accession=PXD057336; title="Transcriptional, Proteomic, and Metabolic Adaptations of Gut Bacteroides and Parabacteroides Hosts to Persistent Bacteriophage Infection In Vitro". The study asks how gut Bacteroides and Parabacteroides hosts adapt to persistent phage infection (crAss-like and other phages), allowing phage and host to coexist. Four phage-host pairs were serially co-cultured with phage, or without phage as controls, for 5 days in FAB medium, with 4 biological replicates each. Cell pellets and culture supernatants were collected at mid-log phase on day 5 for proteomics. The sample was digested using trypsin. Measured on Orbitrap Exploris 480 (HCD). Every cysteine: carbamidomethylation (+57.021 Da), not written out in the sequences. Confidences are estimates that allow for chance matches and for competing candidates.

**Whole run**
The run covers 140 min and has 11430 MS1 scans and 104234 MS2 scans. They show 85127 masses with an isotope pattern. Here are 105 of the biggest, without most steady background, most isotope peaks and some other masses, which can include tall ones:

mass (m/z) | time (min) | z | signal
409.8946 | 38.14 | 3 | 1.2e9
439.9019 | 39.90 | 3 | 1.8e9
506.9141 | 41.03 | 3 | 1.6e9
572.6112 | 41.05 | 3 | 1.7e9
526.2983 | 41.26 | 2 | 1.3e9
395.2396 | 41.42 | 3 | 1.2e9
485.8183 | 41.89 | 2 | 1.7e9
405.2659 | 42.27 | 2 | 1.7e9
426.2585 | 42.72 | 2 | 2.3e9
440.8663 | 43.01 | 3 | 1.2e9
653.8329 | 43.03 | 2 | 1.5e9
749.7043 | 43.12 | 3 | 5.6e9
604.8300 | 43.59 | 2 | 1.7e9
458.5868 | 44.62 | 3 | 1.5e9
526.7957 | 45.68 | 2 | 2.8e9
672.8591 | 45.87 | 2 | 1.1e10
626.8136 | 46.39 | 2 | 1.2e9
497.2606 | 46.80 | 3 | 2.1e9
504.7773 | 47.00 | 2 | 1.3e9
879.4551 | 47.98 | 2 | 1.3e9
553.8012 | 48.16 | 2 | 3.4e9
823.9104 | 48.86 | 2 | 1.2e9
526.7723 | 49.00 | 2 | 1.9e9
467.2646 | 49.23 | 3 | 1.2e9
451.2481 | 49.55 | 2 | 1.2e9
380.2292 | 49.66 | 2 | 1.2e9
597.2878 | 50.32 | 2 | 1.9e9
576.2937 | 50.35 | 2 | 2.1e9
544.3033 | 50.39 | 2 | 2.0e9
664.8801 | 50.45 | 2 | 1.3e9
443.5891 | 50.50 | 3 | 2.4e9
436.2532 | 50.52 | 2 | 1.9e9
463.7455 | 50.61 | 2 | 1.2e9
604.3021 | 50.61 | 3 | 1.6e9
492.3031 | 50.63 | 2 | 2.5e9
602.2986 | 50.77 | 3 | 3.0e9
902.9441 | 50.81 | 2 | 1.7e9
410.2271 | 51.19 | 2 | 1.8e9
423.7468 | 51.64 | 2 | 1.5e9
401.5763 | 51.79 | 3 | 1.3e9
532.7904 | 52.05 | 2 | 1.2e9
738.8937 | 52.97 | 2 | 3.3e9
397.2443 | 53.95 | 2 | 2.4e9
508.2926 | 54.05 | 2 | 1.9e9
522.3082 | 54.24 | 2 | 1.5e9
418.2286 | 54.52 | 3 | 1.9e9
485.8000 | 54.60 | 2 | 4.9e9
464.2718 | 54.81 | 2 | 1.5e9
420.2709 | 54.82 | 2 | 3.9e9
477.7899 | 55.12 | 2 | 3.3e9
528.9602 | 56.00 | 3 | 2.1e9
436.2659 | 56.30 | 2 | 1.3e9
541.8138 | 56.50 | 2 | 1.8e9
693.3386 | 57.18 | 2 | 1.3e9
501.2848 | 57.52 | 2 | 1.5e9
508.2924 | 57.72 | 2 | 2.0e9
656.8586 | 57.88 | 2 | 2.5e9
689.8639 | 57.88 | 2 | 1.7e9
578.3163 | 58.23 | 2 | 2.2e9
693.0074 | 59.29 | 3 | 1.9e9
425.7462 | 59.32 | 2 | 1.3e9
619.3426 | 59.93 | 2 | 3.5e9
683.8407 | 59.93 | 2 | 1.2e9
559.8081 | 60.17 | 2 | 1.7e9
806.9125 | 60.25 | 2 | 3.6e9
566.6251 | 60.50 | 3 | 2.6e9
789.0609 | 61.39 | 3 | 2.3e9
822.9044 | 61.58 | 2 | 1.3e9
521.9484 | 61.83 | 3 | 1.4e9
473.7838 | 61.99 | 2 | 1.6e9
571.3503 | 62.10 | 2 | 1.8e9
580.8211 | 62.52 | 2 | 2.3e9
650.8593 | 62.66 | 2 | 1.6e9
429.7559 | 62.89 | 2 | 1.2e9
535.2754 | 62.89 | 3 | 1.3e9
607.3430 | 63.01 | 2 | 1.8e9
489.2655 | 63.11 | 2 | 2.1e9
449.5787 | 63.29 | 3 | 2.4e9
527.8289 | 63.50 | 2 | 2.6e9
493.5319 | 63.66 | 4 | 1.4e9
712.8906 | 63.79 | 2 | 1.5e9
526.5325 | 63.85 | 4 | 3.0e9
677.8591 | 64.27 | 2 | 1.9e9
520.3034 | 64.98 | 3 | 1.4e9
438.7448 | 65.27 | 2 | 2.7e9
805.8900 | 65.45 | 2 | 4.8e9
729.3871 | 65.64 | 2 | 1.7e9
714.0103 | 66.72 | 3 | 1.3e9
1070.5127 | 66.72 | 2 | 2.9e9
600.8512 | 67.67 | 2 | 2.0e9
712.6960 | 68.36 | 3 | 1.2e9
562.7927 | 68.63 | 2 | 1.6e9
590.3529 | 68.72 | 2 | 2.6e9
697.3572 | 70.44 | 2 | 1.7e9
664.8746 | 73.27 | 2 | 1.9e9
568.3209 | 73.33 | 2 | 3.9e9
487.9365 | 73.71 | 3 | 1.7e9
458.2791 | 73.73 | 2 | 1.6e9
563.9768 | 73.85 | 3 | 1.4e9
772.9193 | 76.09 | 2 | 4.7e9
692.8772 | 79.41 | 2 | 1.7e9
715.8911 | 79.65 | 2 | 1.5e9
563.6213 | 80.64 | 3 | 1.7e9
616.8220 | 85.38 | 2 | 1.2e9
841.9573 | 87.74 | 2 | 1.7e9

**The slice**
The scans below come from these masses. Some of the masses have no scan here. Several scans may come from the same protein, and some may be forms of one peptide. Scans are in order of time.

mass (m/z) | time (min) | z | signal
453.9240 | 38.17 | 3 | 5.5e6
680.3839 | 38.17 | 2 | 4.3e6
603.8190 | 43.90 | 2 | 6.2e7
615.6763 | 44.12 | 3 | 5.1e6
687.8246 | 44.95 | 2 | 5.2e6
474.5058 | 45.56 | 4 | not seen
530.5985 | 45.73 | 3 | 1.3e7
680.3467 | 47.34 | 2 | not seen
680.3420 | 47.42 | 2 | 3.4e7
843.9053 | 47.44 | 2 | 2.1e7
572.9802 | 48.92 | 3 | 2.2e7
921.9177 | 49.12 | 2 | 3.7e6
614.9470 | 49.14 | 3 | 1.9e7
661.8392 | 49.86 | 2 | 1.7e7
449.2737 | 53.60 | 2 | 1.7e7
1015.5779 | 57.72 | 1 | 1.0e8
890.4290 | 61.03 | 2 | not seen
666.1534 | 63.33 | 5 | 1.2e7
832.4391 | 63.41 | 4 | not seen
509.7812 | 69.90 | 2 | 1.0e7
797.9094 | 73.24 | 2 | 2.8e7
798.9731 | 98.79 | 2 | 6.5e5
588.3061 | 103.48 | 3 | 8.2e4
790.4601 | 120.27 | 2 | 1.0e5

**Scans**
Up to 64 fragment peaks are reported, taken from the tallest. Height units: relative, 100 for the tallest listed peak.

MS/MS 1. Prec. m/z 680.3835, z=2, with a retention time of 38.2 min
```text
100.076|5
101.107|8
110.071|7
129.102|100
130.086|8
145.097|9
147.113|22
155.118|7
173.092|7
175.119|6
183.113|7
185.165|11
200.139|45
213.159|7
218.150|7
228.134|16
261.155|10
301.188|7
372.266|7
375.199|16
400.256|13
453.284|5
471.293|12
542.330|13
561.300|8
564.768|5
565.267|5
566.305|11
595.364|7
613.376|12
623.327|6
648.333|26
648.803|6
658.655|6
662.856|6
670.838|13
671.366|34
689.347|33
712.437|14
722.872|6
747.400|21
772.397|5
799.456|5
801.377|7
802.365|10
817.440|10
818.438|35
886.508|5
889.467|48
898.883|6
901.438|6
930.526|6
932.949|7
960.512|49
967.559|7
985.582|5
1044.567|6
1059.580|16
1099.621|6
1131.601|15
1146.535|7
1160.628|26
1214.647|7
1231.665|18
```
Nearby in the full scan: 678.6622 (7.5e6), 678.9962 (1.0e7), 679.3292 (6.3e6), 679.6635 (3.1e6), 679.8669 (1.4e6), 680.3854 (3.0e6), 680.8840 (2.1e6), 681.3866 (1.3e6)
Top hit: KATVAAAVSSVNNK [confident]
Peak labels:
129.102 y(1)-H2O
960.512 y(10)
889.467 y(9)
200.139 b(2)
818.438 y(8)
1160.628 y(12)
648.333 y(6)
147.113 y(1)
747.400 y(7)
1231.665 y(13)
375.199 y(3)
1059.580 y(11)
712.437 b(8)
542.330 b(6)
400.256 b(4)
471.293 b(5)
261.155 y(2)
145.097 internal AT-CO
101.107 a(1)
130.086 y(1)-NH3
561.300 y(5)
967.559 b(11)-H2O
173.092 internal AT
301.188 b(3)
1214.647 y(13)-NH3
183.113 b(2)-NH3
1099.621 b(12)
886.508 b(10)
453.284 b(5)-H2O
Probably mixed in: NLSNLKPAEGSTK/2 at m/z 679.87, with b(2) 228.134, y(7) 689.347, y(8) 817.440, y(9) 930.526, y(10) 1044.567, y(11) 1131.601

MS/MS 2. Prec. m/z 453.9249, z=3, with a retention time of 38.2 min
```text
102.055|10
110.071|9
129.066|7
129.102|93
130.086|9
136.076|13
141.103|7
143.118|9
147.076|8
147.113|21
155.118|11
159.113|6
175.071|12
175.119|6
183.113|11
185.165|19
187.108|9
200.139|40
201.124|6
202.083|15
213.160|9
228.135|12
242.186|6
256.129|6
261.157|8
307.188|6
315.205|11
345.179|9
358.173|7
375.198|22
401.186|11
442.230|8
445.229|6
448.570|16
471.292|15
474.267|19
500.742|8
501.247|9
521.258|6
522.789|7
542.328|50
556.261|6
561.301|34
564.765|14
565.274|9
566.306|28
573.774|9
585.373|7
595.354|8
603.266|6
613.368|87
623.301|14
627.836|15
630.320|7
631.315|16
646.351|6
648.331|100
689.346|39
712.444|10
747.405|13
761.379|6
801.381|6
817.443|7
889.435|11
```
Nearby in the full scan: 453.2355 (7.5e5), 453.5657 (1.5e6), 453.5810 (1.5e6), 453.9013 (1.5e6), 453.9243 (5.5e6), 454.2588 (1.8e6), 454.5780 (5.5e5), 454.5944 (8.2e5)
Same neutral mass as scan 1, in a different charge state and at about the same time. Recurring here: scan 1's b(5), b(6), y(1), y(2), y(3), y(5), y(6) and y(7).
Top hit: KATVAAAVSSVNNK [confident]
Peak labels:
648.331 y(6)
129.102 y(1)-H2O
613.368 b(7)
542.328 b(6)
200.139 b(2)
561.301 y(5)
375.198 y(3)
147.113 y(1)
474.267 y(4)
471.292 b(5)
747.405 y(7)
175.071 internal SS
183.113 b(2)-NH3
130.086 y(1)-NH3
345.179 internal AVSS
187.108 internal VS
147.076 internal SS-CO
595.354 b(7)-H2O
261.157 y(2)
630.320 y(6)-H2O
358.173 y(3)-NH3
585.373 a(7)
201.124 internal TV
159.113 internal VS-CO
307.188 b(7)^2

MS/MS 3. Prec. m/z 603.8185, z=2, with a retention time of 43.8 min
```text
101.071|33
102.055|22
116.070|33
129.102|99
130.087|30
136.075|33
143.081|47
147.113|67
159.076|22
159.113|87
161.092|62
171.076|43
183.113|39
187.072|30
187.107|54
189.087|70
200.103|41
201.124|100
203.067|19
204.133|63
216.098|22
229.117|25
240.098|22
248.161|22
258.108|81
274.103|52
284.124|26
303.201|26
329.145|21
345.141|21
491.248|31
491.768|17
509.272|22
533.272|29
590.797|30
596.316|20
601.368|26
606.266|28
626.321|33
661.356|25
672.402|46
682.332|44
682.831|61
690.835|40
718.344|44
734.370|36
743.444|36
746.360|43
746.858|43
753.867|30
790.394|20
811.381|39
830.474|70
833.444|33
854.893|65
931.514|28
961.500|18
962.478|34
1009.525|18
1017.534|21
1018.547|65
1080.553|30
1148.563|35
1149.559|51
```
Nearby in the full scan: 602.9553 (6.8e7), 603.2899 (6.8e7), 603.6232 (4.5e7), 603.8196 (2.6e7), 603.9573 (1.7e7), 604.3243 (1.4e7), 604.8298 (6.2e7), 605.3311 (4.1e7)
Top hit: STSTSAANALVGK [confident]
Peak labels:
129.102 y(1)-H2O
258.108 b(3)-H2O
830.474 y(9)
189.087 b(2)
147.113 y(1)
1018.547 y(11)
204.133 y(2)
161.092 a(2)
187.107 y(2)-NH3
672.402 y(7)
171.076 b(2)-H2O
743.444 y(8)
130.087 y(1)-NH3
931.514 y(10)
606.266 b(7)
601.368 y(6)
303.201 y(3)

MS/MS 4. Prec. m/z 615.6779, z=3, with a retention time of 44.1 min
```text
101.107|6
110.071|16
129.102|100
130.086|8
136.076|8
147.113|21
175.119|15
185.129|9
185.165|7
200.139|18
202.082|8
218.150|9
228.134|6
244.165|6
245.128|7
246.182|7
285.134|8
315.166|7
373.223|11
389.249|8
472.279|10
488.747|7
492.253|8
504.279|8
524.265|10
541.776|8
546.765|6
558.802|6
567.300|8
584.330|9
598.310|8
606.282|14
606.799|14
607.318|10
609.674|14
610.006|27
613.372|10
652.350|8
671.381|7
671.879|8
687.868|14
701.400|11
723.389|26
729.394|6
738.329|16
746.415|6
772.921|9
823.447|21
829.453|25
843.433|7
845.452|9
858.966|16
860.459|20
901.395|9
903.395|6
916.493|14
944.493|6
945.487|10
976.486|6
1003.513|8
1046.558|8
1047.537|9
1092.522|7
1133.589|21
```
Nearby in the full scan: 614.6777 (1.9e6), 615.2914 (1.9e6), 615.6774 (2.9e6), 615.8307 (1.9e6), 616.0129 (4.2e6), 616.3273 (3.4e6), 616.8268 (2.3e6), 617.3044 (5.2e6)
Compared with scan 2, the neutral mass is about 485.26 Da heavier. The peaks in common include scan 2's b(2) and b(7). Moved by the same mass: that scan's y(2) to 746.415 (y(6) here), y(3) to 860.459 (y(7) here), y(5) to 1046.558 (y(9) here), y(6) to 1133.589 (y(10) here).
Top hit: KATVAAAVSSVNNKDLTR [confident]
Peak labels:
610.006 prec-NH3^3
723.389 y(14)^2
823.447 y(16)^2
1133.589 y(10)
860.459 y(7)
200.139 b(2)
858.966 y(17)^2
175.119 y(1)
687.868 y(13)^2
609.674 prec-H2O^3
613.372 b(7)
772.921 y(15)^2
504.279 y(4)
567.300 y(10)^2
1046.558 y(9)
652.350 y(12)^2
389.249 y(3)
671.879 b(14)^2 isotope
671.381 b(14)^2
843.433 y(7)-NH3
746.415 y(6)
729.394 y(6)-NH3
101.107 a(1)

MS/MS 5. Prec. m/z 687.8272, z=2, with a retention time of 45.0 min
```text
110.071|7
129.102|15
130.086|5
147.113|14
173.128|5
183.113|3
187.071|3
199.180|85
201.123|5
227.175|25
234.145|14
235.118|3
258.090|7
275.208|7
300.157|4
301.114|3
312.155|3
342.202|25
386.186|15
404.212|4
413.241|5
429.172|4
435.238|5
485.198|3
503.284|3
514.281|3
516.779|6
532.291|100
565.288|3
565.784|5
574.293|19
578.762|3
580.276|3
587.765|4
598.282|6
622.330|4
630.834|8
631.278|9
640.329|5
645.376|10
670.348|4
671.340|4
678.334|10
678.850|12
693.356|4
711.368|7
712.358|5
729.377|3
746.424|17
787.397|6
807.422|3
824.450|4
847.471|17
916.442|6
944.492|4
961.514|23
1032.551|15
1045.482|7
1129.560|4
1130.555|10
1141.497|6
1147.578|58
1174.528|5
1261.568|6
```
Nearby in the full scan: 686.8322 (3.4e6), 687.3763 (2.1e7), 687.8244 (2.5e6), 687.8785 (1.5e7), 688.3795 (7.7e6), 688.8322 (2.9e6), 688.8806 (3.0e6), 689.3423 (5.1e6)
Top hit: LSEEEFYKDSK [confident]
Peak labels:
129.102 y(1)-H2O
234.145 y(2)
147.113 y(1)
631.278 y(10)^2
1045.482 y(8)
1261.568 y(10)
787.397 y(6)
916.442 y(7)
1141.497 b(9)
1174.528 y(9)
201.123 b(2)
130.086 y(1)-NH3
640.329 y(5)
173.128 a(2)
587.765 y(9)^2
183.113 b(2)-H2O
578.762 y(9)-H2O^2
312.155 b(3)-H2O
Probably mixed in: LIDANTTIPCKK/2 at m/z 687.38, with b(2) 227.175, y(2) 275.208, b(3) 342.202, b(4) 413.241, y(3) 435.238, y(4) 532.291, y(5) 645.376, b(7) 729.377, y(6) 746.424, y(7) 847.471, y(8) 961.514, y(9) 1032.551, y(10) 1147.578

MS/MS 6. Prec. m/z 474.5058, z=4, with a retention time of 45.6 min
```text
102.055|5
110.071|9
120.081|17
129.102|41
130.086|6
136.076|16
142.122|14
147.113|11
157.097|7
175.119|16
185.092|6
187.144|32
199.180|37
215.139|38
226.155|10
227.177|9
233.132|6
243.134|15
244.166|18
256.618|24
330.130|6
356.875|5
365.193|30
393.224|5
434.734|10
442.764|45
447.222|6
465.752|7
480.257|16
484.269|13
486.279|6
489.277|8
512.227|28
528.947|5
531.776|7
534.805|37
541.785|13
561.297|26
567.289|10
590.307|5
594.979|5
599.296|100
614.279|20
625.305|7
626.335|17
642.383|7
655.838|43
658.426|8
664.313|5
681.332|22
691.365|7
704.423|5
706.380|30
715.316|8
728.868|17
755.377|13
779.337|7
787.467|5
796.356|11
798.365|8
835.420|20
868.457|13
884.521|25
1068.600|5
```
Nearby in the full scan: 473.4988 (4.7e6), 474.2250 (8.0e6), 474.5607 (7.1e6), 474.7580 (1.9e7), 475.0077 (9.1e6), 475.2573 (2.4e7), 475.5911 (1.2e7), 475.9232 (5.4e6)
Top hit: no peptide assigned
Several fragments fit a peptide of similar m/z: HGAVM[+15.9949]IDNSSAFR/3 at m/z 474.23, with y(1) 175.119, b(4) 365.193, y(3) 393.224, y(4) 480.257, b(5) 512.227, y(5) 567.289, y(6) 681.332, y(7) 796.356

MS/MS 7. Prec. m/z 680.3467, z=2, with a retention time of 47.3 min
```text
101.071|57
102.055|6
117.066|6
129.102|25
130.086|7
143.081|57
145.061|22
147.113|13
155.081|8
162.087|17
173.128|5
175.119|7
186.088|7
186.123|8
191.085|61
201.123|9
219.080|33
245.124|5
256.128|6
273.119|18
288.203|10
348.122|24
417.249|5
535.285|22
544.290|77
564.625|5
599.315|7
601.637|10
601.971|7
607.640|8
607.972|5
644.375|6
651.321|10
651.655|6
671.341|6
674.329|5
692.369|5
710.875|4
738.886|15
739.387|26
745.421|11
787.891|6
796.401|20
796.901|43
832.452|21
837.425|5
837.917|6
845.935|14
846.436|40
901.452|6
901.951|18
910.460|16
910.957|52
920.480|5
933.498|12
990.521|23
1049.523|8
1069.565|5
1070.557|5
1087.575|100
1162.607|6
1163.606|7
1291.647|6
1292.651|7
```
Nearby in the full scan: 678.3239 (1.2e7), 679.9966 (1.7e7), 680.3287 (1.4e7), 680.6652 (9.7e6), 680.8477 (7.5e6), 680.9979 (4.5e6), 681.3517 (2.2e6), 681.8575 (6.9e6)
Top hit: SGQPGTSTNLEIR [confident]
Peak labels:
1087.575 y(10)
544.290 y(10)^2
101.071 imm Q
990.521 y(9)
535.285 y(10)-H2O^2
145.061 b(2)
832.452 y(7)
273.119 b(3)
933.498 y(8)
745.421 y(6)
288.203 y(2)
599.315 y(11)-H2O^2
175.119 y(1)
671.341 prec-H2O^2
644.375 y(5)
117.066 a(2)
102.055 imm E
256.128 internal PGT
1069.565 y(10)-H2O
245.124 a(3)
417.249 y(3)
Probably mixed in: SMEVDGKEIEIDRSNSTK/3 at m/z 680.00, with y(1) 147.113, b(2) 219.080, b(3) 348.122, y(6) 692.369, y(8) 920.480, y(9) 1049.523, y(10) 1162.607, y(11) 1291.647

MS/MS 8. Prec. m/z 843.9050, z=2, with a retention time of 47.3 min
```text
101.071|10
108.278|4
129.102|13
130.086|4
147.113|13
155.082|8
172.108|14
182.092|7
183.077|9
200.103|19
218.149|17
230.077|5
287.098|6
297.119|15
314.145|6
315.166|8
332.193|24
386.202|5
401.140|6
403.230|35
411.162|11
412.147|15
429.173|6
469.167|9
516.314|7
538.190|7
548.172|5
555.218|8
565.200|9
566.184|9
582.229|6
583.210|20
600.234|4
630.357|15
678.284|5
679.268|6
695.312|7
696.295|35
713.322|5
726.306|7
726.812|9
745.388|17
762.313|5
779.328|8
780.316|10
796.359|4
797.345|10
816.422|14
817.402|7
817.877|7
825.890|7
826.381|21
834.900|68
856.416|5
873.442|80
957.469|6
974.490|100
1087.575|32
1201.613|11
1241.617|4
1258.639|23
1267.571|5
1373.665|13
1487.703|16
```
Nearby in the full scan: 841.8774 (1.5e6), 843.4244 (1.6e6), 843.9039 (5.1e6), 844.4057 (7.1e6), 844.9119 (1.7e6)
Top hit: QANDGNLTGADNIANAK [confident]
Peak labels:
974.490 y(10)
873.442 y(9)
834.900 prec-H2O^2
696.295 b(7)-NH3
403.230 y(4)
1087.575 y(11)
332.193 y(3)
1258.639 y(13)
583.210 b(6)-NH3
200.103 b(2)
745.388 y(7)
218.149 y(2)
1487.703 y(15)
630.357 y(6)
412.147 b(4)-NH3
297.119 b(3)-NH3
172.108 a(2)
816.422 y(8)
1373.665 y(14)
129.102 y(1)-H2O
147.113 y(1)
1201.613 y(12)
411.162 b(4)-H2O
101.071 a(1)
797.345 b(8)-NH3
183.077 b(2)-NH3
469.167 b(5)-NH3
315.166 y(3)-NH3
182.092 b(2)-H2O
695.312 b(7)-H2O
516.314 y(5)
287.098 internal NDG
314.145 b(3)
957.469 y(10)-NH3
429.173 b(4)
401.140 internal NDGN
582.229 b(6)-H2O
856.416 y(9)-NH3
230.077 internal ND
386.202 y(4)-NH3
713.322 b(7)
796.359 b(8)-H2O
1241.617 y(13)-NH3
600.234 b(6)
130.086 y(1)-NH3

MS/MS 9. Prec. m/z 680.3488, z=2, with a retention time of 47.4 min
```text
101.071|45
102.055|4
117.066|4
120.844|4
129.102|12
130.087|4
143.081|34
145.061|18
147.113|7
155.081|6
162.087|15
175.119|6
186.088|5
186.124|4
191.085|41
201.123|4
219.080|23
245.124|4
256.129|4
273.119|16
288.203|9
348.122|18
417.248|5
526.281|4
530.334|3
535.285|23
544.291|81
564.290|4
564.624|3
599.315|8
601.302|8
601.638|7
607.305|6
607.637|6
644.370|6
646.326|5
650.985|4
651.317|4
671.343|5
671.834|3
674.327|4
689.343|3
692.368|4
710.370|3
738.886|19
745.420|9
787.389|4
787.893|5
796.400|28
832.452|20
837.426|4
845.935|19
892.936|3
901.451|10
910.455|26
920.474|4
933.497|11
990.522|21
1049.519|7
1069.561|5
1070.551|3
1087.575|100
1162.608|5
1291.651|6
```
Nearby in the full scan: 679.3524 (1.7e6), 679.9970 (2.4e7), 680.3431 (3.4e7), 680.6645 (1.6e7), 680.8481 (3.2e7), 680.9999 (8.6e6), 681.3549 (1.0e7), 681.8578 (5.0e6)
Same precursor as scan 7 and at about the same time. Shared peaks include that scan's y(3), y(5), y(6), y(7), y(8), y(9), y(10) and y(10)^2.
Top hit: SGQPGTSTNLEIR [confident]
Peak labels:
1087.575 y(10)
544.291 y(10)^2
101.071 imm Q
535.285 y(10)-H2O^2
990.522 y(9)
832.452 y(7)
145.061 b(2)
273.119 b(3)
933.497 y(8)
288.203 y(2)
745.420 y(6)
599.315 y(11)-H2O^2
155.081 internal PG
175.119 y(1)
644.370 y(5)
671.343 prec-H2O^2
417.248 y(3)
186.088 internal GQ
1069.561 y(10)-H2O
256.129 internal PGT
102.055 imm E
245.124 a(3)
117.066 a(2)
1070.551 y(10)-NH3
530.334 y(4)
671.834 prec-NH3^2
Probably mixed in: SMEVDGKEIEIDRSNSTK/3 at m/z 680.00, with y(1) 147.113, b(2) 219.080, b(3) 348.122, y(6) 692.368, y(8) 920.474, y(9) 1049.519, y(10) 1162.608, y(11) 1291.651

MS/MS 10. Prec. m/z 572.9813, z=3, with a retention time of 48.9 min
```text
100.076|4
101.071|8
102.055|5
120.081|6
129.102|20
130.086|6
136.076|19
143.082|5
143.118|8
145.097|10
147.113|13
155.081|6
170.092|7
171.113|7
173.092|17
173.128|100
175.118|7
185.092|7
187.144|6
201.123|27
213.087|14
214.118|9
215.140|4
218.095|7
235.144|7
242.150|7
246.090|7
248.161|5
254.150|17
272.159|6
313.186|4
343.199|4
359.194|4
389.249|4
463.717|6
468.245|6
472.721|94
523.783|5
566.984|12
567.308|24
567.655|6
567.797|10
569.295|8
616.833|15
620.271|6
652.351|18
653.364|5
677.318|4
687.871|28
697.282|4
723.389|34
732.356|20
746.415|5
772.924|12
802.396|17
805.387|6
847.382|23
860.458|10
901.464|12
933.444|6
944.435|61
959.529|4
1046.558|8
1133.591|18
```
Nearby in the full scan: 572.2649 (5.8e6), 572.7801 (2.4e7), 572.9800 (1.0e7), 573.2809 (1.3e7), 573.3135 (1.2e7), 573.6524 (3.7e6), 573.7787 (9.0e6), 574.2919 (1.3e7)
Against scan 4, this peptide measures about 128.09 Da lighter. Shared peaks include scan 4's y(6), y(7), y(9), y(10), y(12)^2, y(13)^2, y(14)^2 and y(15)^2.
Top hit: ATVAAAVSSVNNKDLTR [confident]
Peak labels:
723.389 y(14)^2
687.871 y(13)^2
652.351 y(12)^2
1133.591 y(10)
254.150 b(3)-H2O
173.092 b(2)
616.833 y(11)^2
772.924 y(15)^2
860.458 y(7)
145.097 a(2)
214.118 internal AAA
1046.558 y(9)
175.118 y(1)
242.150 internal VAA
155.081 b(2)-H2O
272.159 b(3)
523.783 y(9)^2
653.364 b(8)-H2O
746.415 y(6)
343.199 b(4)
313.186 internal VAAA
959.529 y(8)
389.249 y(3)
Probably mixed in: TVPDYTGYTK/2 at m/z 572.78, with y(1) 147.113, b(2) 201.123, y(2) 248.161, y(4) 468.245, y(5) 569.295, b(6) 677.318, y(6) 732.356, y(7) 847.382, y(8) 944.435

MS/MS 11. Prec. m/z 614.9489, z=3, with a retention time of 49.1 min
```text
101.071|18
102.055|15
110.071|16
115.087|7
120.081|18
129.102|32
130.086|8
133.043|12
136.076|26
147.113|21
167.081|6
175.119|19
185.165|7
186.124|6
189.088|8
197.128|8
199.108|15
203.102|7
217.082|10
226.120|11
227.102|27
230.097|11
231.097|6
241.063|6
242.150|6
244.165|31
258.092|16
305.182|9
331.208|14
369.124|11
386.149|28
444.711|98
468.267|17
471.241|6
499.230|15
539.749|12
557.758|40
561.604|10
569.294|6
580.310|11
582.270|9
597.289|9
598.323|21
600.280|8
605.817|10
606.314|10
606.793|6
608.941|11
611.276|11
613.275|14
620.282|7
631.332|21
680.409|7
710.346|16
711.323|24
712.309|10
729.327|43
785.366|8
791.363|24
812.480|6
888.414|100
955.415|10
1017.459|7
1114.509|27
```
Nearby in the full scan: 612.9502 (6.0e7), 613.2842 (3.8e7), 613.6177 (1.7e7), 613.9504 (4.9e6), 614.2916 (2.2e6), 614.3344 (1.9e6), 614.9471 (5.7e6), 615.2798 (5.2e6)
Top hit: CPQLTEPEPCYHGVR [confident]
Peak labels:
888.414 y(7)
444.711 y(7)^2
729.327 b(6)
557.758 y(9)^2
386.149 b(3)
227.102 internal EP
1114.509 y(9)
136.076 imm Y
791.363 y(6)
631.332 y(5)
175.119 y(1)
101.071 imm Q
468.267 y(4)
258.092 b(2)
110.071 imm H
199.108 internal EP-CO
102.055 imm E
499.230 b(4)
331.208 y(3)
613.275 y(10)-H2O^2
133.043 a(1)
230.097 a(2)
369.124 b(3)-NH3
226.120 internal PQ
608.941 prec-H2O^3
955.415 b(8)
561.604 y(14)^3
582.270 b(5)-H2O
600.280 b(5)
1017.459 y(8)
203.102 internal TE-CO
242.150 internal QL
471.241 a(4)
231.097 internal TE
569.294 internal PQLTE

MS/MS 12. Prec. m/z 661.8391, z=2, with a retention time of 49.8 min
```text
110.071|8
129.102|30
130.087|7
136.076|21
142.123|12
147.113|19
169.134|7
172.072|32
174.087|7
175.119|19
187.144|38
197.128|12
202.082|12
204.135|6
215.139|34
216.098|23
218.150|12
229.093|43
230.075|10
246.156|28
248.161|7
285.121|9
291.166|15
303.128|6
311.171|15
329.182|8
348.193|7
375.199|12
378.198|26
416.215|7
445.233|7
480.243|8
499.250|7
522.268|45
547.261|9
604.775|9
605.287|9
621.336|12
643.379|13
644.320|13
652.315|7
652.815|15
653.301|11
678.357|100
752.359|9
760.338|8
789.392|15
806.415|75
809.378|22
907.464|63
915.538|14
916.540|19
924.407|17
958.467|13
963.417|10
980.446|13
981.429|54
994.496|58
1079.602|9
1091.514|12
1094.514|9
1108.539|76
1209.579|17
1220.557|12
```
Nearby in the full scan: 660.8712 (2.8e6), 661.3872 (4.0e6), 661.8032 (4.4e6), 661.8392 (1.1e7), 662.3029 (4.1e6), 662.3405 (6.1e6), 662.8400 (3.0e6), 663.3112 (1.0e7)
Top hit: LTNSTQGVFEAR [confident]
Peak labels:
678.357 y(6)
1108.539 y(10)
806.415 y(7)
907.464 y(8)
994.496 y(9)
522.268 y(4)
187.144 a(2)
215.139 b(2)
246.156 y(2)
216.098 internal TN
175.119 y(1)
1209.579 y(11)
789.392 y(7)-NH3
311.171 b(3)-H2O
197.128 b(2)-H2O
621.336 y(5)
1091.514 y(10)-NH3
375.199 y(3)
202.082 internal NS
285.121 internal TNS-H2O
329.182 b(3)
445.233 y(8)-H2O^2
174.087 internal NS-CO
416.215 b(4)
499.250 b(5)-H2O
303.128 internal TNS

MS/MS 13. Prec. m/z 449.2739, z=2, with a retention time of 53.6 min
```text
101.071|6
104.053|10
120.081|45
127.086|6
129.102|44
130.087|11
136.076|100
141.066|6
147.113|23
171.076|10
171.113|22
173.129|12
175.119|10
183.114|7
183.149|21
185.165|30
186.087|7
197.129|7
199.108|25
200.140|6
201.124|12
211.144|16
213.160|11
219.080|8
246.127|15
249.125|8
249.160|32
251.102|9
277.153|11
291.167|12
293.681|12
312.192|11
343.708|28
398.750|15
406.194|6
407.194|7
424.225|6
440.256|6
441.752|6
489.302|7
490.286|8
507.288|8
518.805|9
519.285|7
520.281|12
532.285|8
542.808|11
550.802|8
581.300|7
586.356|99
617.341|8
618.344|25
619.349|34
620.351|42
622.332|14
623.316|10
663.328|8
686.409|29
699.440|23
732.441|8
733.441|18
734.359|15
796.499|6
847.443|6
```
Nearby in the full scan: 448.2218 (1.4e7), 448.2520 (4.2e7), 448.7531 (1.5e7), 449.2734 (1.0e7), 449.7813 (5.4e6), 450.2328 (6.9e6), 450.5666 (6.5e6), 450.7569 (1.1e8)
Top hit: TPLPGLTAK [confident]
Peak labels:
586.356 y(6)
129.102 y(1)-H2O
199.108 b(2)
147.113 y(1)
699.440 y(7)
171.113 a(2)
398.750 y(8)^2
293.681 y(6)^2
201.124 y(2)-NH3
312.192 b(3)
130.087 y(1)-NH3
489.302 y(5)
796.499 y(8)
200.140 y(2)-H2O
Probably mixed in: GGATVILAMGDGRK/3 at m/z 449.25, with b(3) 186.087, y(5) 532.285, y(6) 663.328, y(7) 734.359, y(8) 847.443

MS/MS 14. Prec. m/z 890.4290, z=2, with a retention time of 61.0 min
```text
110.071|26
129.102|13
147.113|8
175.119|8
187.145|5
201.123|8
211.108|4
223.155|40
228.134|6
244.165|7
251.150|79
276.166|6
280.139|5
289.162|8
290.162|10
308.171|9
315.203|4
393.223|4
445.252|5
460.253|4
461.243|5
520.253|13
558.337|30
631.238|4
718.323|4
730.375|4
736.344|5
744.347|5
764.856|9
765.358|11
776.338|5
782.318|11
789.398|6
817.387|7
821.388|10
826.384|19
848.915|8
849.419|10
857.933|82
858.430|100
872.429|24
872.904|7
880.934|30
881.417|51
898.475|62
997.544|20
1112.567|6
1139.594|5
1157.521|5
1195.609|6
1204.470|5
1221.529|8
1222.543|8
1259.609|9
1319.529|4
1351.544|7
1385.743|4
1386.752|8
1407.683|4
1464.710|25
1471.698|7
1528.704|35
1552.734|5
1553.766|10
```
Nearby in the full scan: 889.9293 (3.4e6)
Top hit: no peptide assigned
Several fragments fit a peptide of similar m/z: HLGPDM[+15.9949]DVPAGDIGVGGR/2 at m/z 889.93, with y(1) 175.119, b(2) 251.150, y(3) 289.162, b(3) 308.171, y(5) 445.252, b(5) 520.253, y(6) 558.337, b(7) 782.318, y(10) 898.475, y(11) 997.544, y(12) 1112.567, b(12) 1221.529, y(13) 1259.609, y(16) 1528.704

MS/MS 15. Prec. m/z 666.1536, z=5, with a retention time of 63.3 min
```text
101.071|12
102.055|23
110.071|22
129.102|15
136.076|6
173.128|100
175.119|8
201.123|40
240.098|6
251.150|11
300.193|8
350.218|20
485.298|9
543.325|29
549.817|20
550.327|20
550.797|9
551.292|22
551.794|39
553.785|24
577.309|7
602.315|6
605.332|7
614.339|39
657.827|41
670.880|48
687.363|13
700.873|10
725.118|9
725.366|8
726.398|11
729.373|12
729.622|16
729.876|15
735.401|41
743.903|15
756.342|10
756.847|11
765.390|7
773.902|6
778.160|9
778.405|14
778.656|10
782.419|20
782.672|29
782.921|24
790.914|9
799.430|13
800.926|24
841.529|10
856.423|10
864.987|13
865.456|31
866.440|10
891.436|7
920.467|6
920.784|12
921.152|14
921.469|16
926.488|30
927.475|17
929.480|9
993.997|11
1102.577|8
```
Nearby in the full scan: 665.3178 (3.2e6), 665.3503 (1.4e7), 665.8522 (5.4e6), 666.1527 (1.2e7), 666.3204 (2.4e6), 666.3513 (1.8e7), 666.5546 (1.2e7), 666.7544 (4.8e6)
Top hit: SLVIHPATTTHSQLNEQELEEQGIKPGTIR [confident]
Peak labels:
173.128 a(2)
670.880 y(12)^2
735.401 y(13)^2
201.123 b(2)
614.339 y(11)^2
865.456 b(16)^2
543.325 y(5)
800.926 b(15)^2
102.055 imm E
110.071 imm H
350.218 internal VIH
549.817 y(10)^2
743.903 b(14)^2
799.430 y(14)^2
687.363 b(13)^2
101.071 imm Q
251.150 internal IH
726.398 y(13)-H2O^2
993.997 b(18)^2
841.529 y(8)
485.298 y(9)^2
929.480 b(17)^2
790.914 y(14)-NH3^2
175.119 y(1)
300.193 b(3)
605.332 y(11)-H2O^2
920.467 b(17)-H2O^2

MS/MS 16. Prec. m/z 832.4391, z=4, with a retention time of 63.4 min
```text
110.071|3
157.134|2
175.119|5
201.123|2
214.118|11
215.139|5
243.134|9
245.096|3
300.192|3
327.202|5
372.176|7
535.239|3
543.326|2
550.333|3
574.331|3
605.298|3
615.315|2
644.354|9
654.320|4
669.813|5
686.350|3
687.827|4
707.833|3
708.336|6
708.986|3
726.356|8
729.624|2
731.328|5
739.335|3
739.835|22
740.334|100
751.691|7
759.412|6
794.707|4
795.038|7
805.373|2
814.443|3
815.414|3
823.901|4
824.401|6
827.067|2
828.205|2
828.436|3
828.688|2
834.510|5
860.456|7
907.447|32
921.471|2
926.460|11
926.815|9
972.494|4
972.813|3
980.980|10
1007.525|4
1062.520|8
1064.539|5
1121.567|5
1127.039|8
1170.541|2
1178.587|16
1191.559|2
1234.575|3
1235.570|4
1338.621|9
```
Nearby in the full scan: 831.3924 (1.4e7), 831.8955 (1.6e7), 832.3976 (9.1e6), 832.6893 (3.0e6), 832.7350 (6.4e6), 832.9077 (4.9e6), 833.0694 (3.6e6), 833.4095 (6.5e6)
The same neutral mass as scan 15, in a different charge state and at about the same time. Recurring here: that scan's b(2), b(3), y(1) and y(5).
Top hit: SLVIHPATTTHSQLNEQELEEQGIKPGTIR [tentative]
Peak labels:
175.119 y(1)
300.192 b(3)
110.071 imm H
550.333 b(5)
543.326 y(5)
201.123 b(2)

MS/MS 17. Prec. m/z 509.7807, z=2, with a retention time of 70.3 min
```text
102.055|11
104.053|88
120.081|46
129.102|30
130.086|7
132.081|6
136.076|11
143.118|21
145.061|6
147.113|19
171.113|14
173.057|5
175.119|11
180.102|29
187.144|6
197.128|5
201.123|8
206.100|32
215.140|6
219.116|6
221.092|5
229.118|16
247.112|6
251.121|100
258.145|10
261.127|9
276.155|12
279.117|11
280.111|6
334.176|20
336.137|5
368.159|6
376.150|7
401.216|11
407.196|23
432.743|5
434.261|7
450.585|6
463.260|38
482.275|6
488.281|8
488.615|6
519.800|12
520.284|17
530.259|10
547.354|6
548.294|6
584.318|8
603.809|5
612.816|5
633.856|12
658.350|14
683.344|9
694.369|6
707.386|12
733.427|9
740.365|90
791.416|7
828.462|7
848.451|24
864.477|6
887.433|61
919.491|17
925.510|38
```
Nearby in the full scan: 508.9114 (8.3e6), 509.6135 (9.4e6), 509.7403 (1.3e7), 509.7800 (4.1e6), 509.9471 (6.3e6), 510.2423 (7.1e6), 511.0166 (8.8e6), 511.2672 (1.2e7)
Top hit: VADWISSIK [fairly confident]
Peak labels:
129.102 y(1)-H2O
848.451 y(7)
143.118 a(2)
147.113 y(1)
919.491 y(8)
171.113 b(2)
258.145 a(3)
733.427 y(6)
130.086 y(1)-NH3
434.261 y(4)
Probably mixed in: MFGYLMEK/2 at m/z 509.74, with y(2) 276.155, b(2) 279.117, b(3) 336.137, y(3) 407.196, y(4) 520.284, y(5) 683.344, y(6) 740.365, y(7) 887.433

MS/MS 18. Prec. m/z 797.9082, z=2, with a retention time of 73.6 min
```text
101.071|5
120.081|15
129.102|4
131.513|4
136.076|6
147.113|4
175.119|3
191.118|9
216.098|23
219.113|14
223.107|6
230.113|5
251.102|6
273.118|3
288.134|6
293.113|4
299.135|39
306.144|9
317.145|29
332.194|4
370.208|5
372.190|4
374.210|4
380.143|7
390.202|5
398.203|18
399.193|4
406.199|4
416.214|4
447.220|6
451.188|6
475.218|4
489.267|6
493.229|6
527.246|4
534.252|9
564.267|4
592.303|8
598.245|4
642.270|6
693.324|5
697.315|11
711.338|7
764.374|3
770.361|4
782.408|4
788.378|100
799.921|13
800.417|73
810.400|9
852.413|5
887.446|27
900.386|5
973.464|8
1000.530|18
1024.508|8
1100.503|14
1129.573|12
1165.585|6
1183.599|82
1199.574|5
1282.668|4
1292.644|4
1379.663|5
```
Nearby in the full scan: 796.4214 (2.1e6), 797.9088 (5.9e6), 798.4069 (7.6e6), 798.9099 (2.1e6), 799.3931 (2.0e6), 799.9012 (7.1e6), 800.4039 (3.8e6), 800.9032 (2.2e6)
Top hit: unknown

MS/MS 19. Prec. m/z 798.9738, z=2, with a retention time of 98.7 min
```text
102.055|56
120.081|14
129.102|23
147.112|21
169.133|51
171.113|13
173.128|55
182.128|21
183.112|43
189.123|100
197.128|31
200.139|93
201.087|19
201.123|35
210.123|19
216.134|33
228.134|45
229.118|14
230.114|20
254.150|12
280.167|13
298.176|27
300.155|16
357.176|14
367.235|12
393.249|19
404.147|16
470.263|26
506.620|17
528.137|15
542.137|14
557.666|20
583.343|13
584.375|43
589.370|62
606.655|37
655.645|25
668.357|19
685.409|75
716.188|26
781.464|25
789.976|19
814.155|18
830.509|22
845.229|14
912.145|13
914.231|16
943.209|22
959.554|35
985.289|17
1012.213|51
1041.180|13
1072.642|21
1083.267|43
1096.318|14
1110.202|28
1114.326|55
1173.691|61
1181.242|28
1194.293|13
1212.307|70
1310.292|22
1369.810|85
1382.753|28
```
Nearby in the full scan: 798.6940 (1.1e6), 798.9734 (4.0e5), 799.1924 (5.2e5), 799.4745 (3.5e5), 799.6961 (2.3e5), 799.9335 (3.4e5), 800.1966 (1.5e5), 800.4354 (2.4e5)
Top hit: QVPVTLEQIPVFVK [confident]
Peak labels:
200.139 a(2)
1369.810 y(12)
685.409 y(12)^2
589.370 y(5)
1173.691 y(10)
102.055 imm E
228.134 b(2)
959.554 y(8)
298.176 internal PVT
129.102 y(1)-H2O
830.509 y(7)
147.112 y(1)
1072.642 y(9)
789.976 prec-H2O^2
393.249 y(3)
668.357 internal PVTLEQ
210.123 b(2)-H2O
120.081 imm F
280.167 internal PVT-H2O

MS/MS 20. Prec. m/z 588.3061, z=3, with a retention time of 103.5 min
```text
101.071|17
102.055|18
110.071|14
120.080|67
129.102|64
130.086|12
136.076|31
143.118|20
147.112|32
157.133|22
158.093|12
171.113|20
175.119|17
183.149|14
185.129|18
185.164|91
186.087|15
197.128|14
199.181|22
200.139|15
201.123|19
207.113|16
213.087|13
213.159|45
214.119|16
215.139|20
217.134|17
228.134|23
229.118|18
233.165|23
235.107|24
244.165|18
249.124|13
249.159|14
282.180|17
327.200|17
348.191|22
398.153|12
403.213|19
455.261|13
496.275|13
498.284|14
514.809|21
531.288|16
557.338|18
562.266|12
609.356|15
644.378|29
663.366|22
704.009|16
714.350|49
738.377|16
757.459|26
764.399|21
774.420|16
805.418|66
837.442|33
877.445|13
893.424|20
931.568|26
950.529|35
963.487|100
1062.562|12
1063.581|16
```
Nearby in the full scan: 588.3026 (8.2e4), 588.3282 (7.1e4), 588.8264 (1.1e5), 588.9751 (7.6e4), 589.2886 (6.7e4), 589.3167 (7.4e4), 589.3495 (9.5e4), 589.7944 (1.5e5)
Top hit: none found

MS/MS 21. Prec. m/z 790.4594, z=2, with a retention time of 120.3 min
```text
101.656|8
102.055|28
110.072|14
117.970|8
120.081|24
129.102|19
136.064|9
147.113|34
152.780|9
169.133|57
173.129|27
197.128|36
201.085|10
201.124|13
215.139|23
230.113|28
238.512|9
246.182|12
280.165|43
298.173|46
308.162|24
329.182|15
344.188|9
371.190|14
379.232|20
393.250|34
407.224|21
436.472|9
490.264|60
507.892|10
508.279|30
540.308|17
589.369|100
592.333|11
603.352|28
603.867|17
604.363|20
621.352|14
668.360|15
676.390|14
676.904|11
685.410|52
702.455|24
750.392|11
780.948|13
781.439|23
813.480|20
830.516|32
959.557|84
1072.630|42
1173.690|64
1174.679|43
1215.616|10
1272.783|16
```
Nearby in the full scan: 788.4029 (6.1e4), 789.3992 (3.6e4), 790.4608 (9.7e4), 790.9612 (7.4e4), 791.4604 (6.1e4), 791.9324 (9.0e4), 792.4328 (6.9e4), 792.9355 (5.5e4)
Relative to scan 19, the neutral mass is about 17.03 Da lighter. The peaks in common include that scan's y(1), y(3), y(5), y(7), y(8), y(9), y(10) and y(12)^2.
Top hit: [-17.0265]-QVPVTLEQIPVFVK [confident]
Peak labels:
589.369 y(5)
959.557 y(8)
1173.690 y(10)
490.264 b(5)-H2O
169.133 internal VP-CO
685.410 y(12)^2
280.165 a(3)
1072.630 y(9)
197.128 internal VP
393.250 y(3)
147.113 y(1)
830.516 y(7)
508.279 b(5)
102.055 imm E
603.352 b(6)-H2O
173.129 internal VT-CO
308.162 b(3)
120.081 imm F
702.455 y(6)
215.139 internal TL
781.439 prec-H2O^2
407.224 b(4)
379.232 a(4)
813.480 y(7)-NH3
129.102 y(1)-H2O
668.360 internal PVTLEQ
371.190 internal LEQ
621.352 b(6)
201.124 internal VT
246.182 y(2)
750.392 b(7)
676.904 y(12)-NH3^2

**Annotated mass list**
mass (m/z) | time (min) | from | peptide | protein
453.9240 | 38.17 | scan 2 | KATVAAAVSSVNNK | Vitamin B12 transporter BtuB (A0A6N2TQ28)
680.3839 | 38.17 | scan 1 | KATVAAAVSSVNNK | Vitamin B12 transporter BtuB (A0A6N2TQ28)
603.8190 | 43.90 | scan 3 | STSTSAANALVGK | Vitamin B12 transporter BtuB (A0A6N2TQ28)
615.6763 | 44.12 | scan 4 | KATVAAAVSSVNNKDLTR | Vitamin B12 transporter BtuB (A0A6N2TQ28)
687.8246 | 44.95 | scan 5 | LSEEEFYKDSK | Vitamin B12 transporter BtuB (A0A6N2TQ28)
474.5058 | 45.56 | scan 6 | not assigned | -
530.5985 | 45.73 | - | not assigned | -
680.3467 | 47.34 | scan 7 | SGQPGTSTNLEIR | Vitamin B12 transporter BtuB (A0A6N2TQ28)
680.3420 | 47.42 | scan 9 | SGQPGTSTNLEIR | Vitamin B12 transporter BtuB (A0A6N2TQ28)
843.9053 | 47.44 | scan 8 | QANDGNLTGADNIANAK | Vitamin B12 transporter BtuB (A0A6N2TQ28)
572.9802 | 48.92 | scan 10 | ATVAAAVSSVNNKDLTR | Vitamin B12 transporter BtuB (A0A6N2TQ28)
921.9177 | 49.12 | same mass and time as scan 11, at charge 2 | CPQLTEPEPCYHGVR | O-acetylhomoserine aminocarboxypropyltransferase/cysteine synthase (A0A412P0R2)
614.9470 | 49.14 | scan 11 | CPQLTEPEPCYHGVR | O-acetylhomoserine aminocarboxypropyltransferase/cysteine synthase (A0A412P0R2)
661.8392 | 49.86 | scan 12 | LTNSTQGVFEAR | O-acetylhomoserine aminocarboxypropyltransferase/cysteine synthase (A0A412P0R2)
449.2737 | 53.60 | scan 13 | TPLPGLTAK | Vitamin B12 transporter BtuB (A0A6N2TQ28)
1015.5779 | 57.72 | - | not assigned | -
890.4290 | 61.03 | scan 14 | not assigned | -
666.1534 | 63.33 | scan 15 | SLVIHPATTTHSQLNEQELEEQGIKPGTIR | O-acetylhomoserine aminocarboxypropyltransferase/cysteine synthase (A0A412P0R2)
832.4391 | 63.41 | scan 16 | SLVIHPATTTHSQLNEQELEEQGIKPGTIR (uncertain) | O-acetylhomoserine aminocarboxypropyltransferase/cysteine synthase (A0A412P0R2), if the peptide is right
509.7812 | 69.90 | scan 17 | VADWISSIK | Vitamin B12 transporter BtuB (A0A6N2TQ28)
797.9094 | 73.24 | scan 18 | not assigned | -
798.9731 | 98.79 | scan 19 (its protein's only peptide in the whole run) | QVPVTLEQIPVFVK | DUF5110 domain-containing protein (A0AAQ0LM77) (rests on one peptide)
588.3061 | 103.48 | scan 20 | not assigned | -
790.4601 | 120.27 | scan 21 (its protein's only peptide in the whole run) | [-17.0265]-QVPVTLEQIPVFVK | DUF5110 domain-containing protein (A0AAQ0LM77) (rests on one peptide)

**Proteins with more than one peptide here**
- Scans 1, 2, 3, 4, 5, 7, 8, 9, 10, 13 and 17: 9 peptides of Vitamin B12 transporter BtuB (btuB_4, A0A6N2TQ28, Bacteroides intestinalis). These scans cover residues 127-157, 167-179, 275-291, 467-475 and 640-659 of its 1084 residues.
- Scans 11, 12 and 15: 3 peptides of O-acetylhomoserine aminocarboxypropyltransferase/cysteine synthase (DWX27_19345, A0A412P0R2, Bacteroides intestinalis). These scans cover residues 61-72, 237-251 and 377-406 of its 428 residues. Scan 16 may belong here too.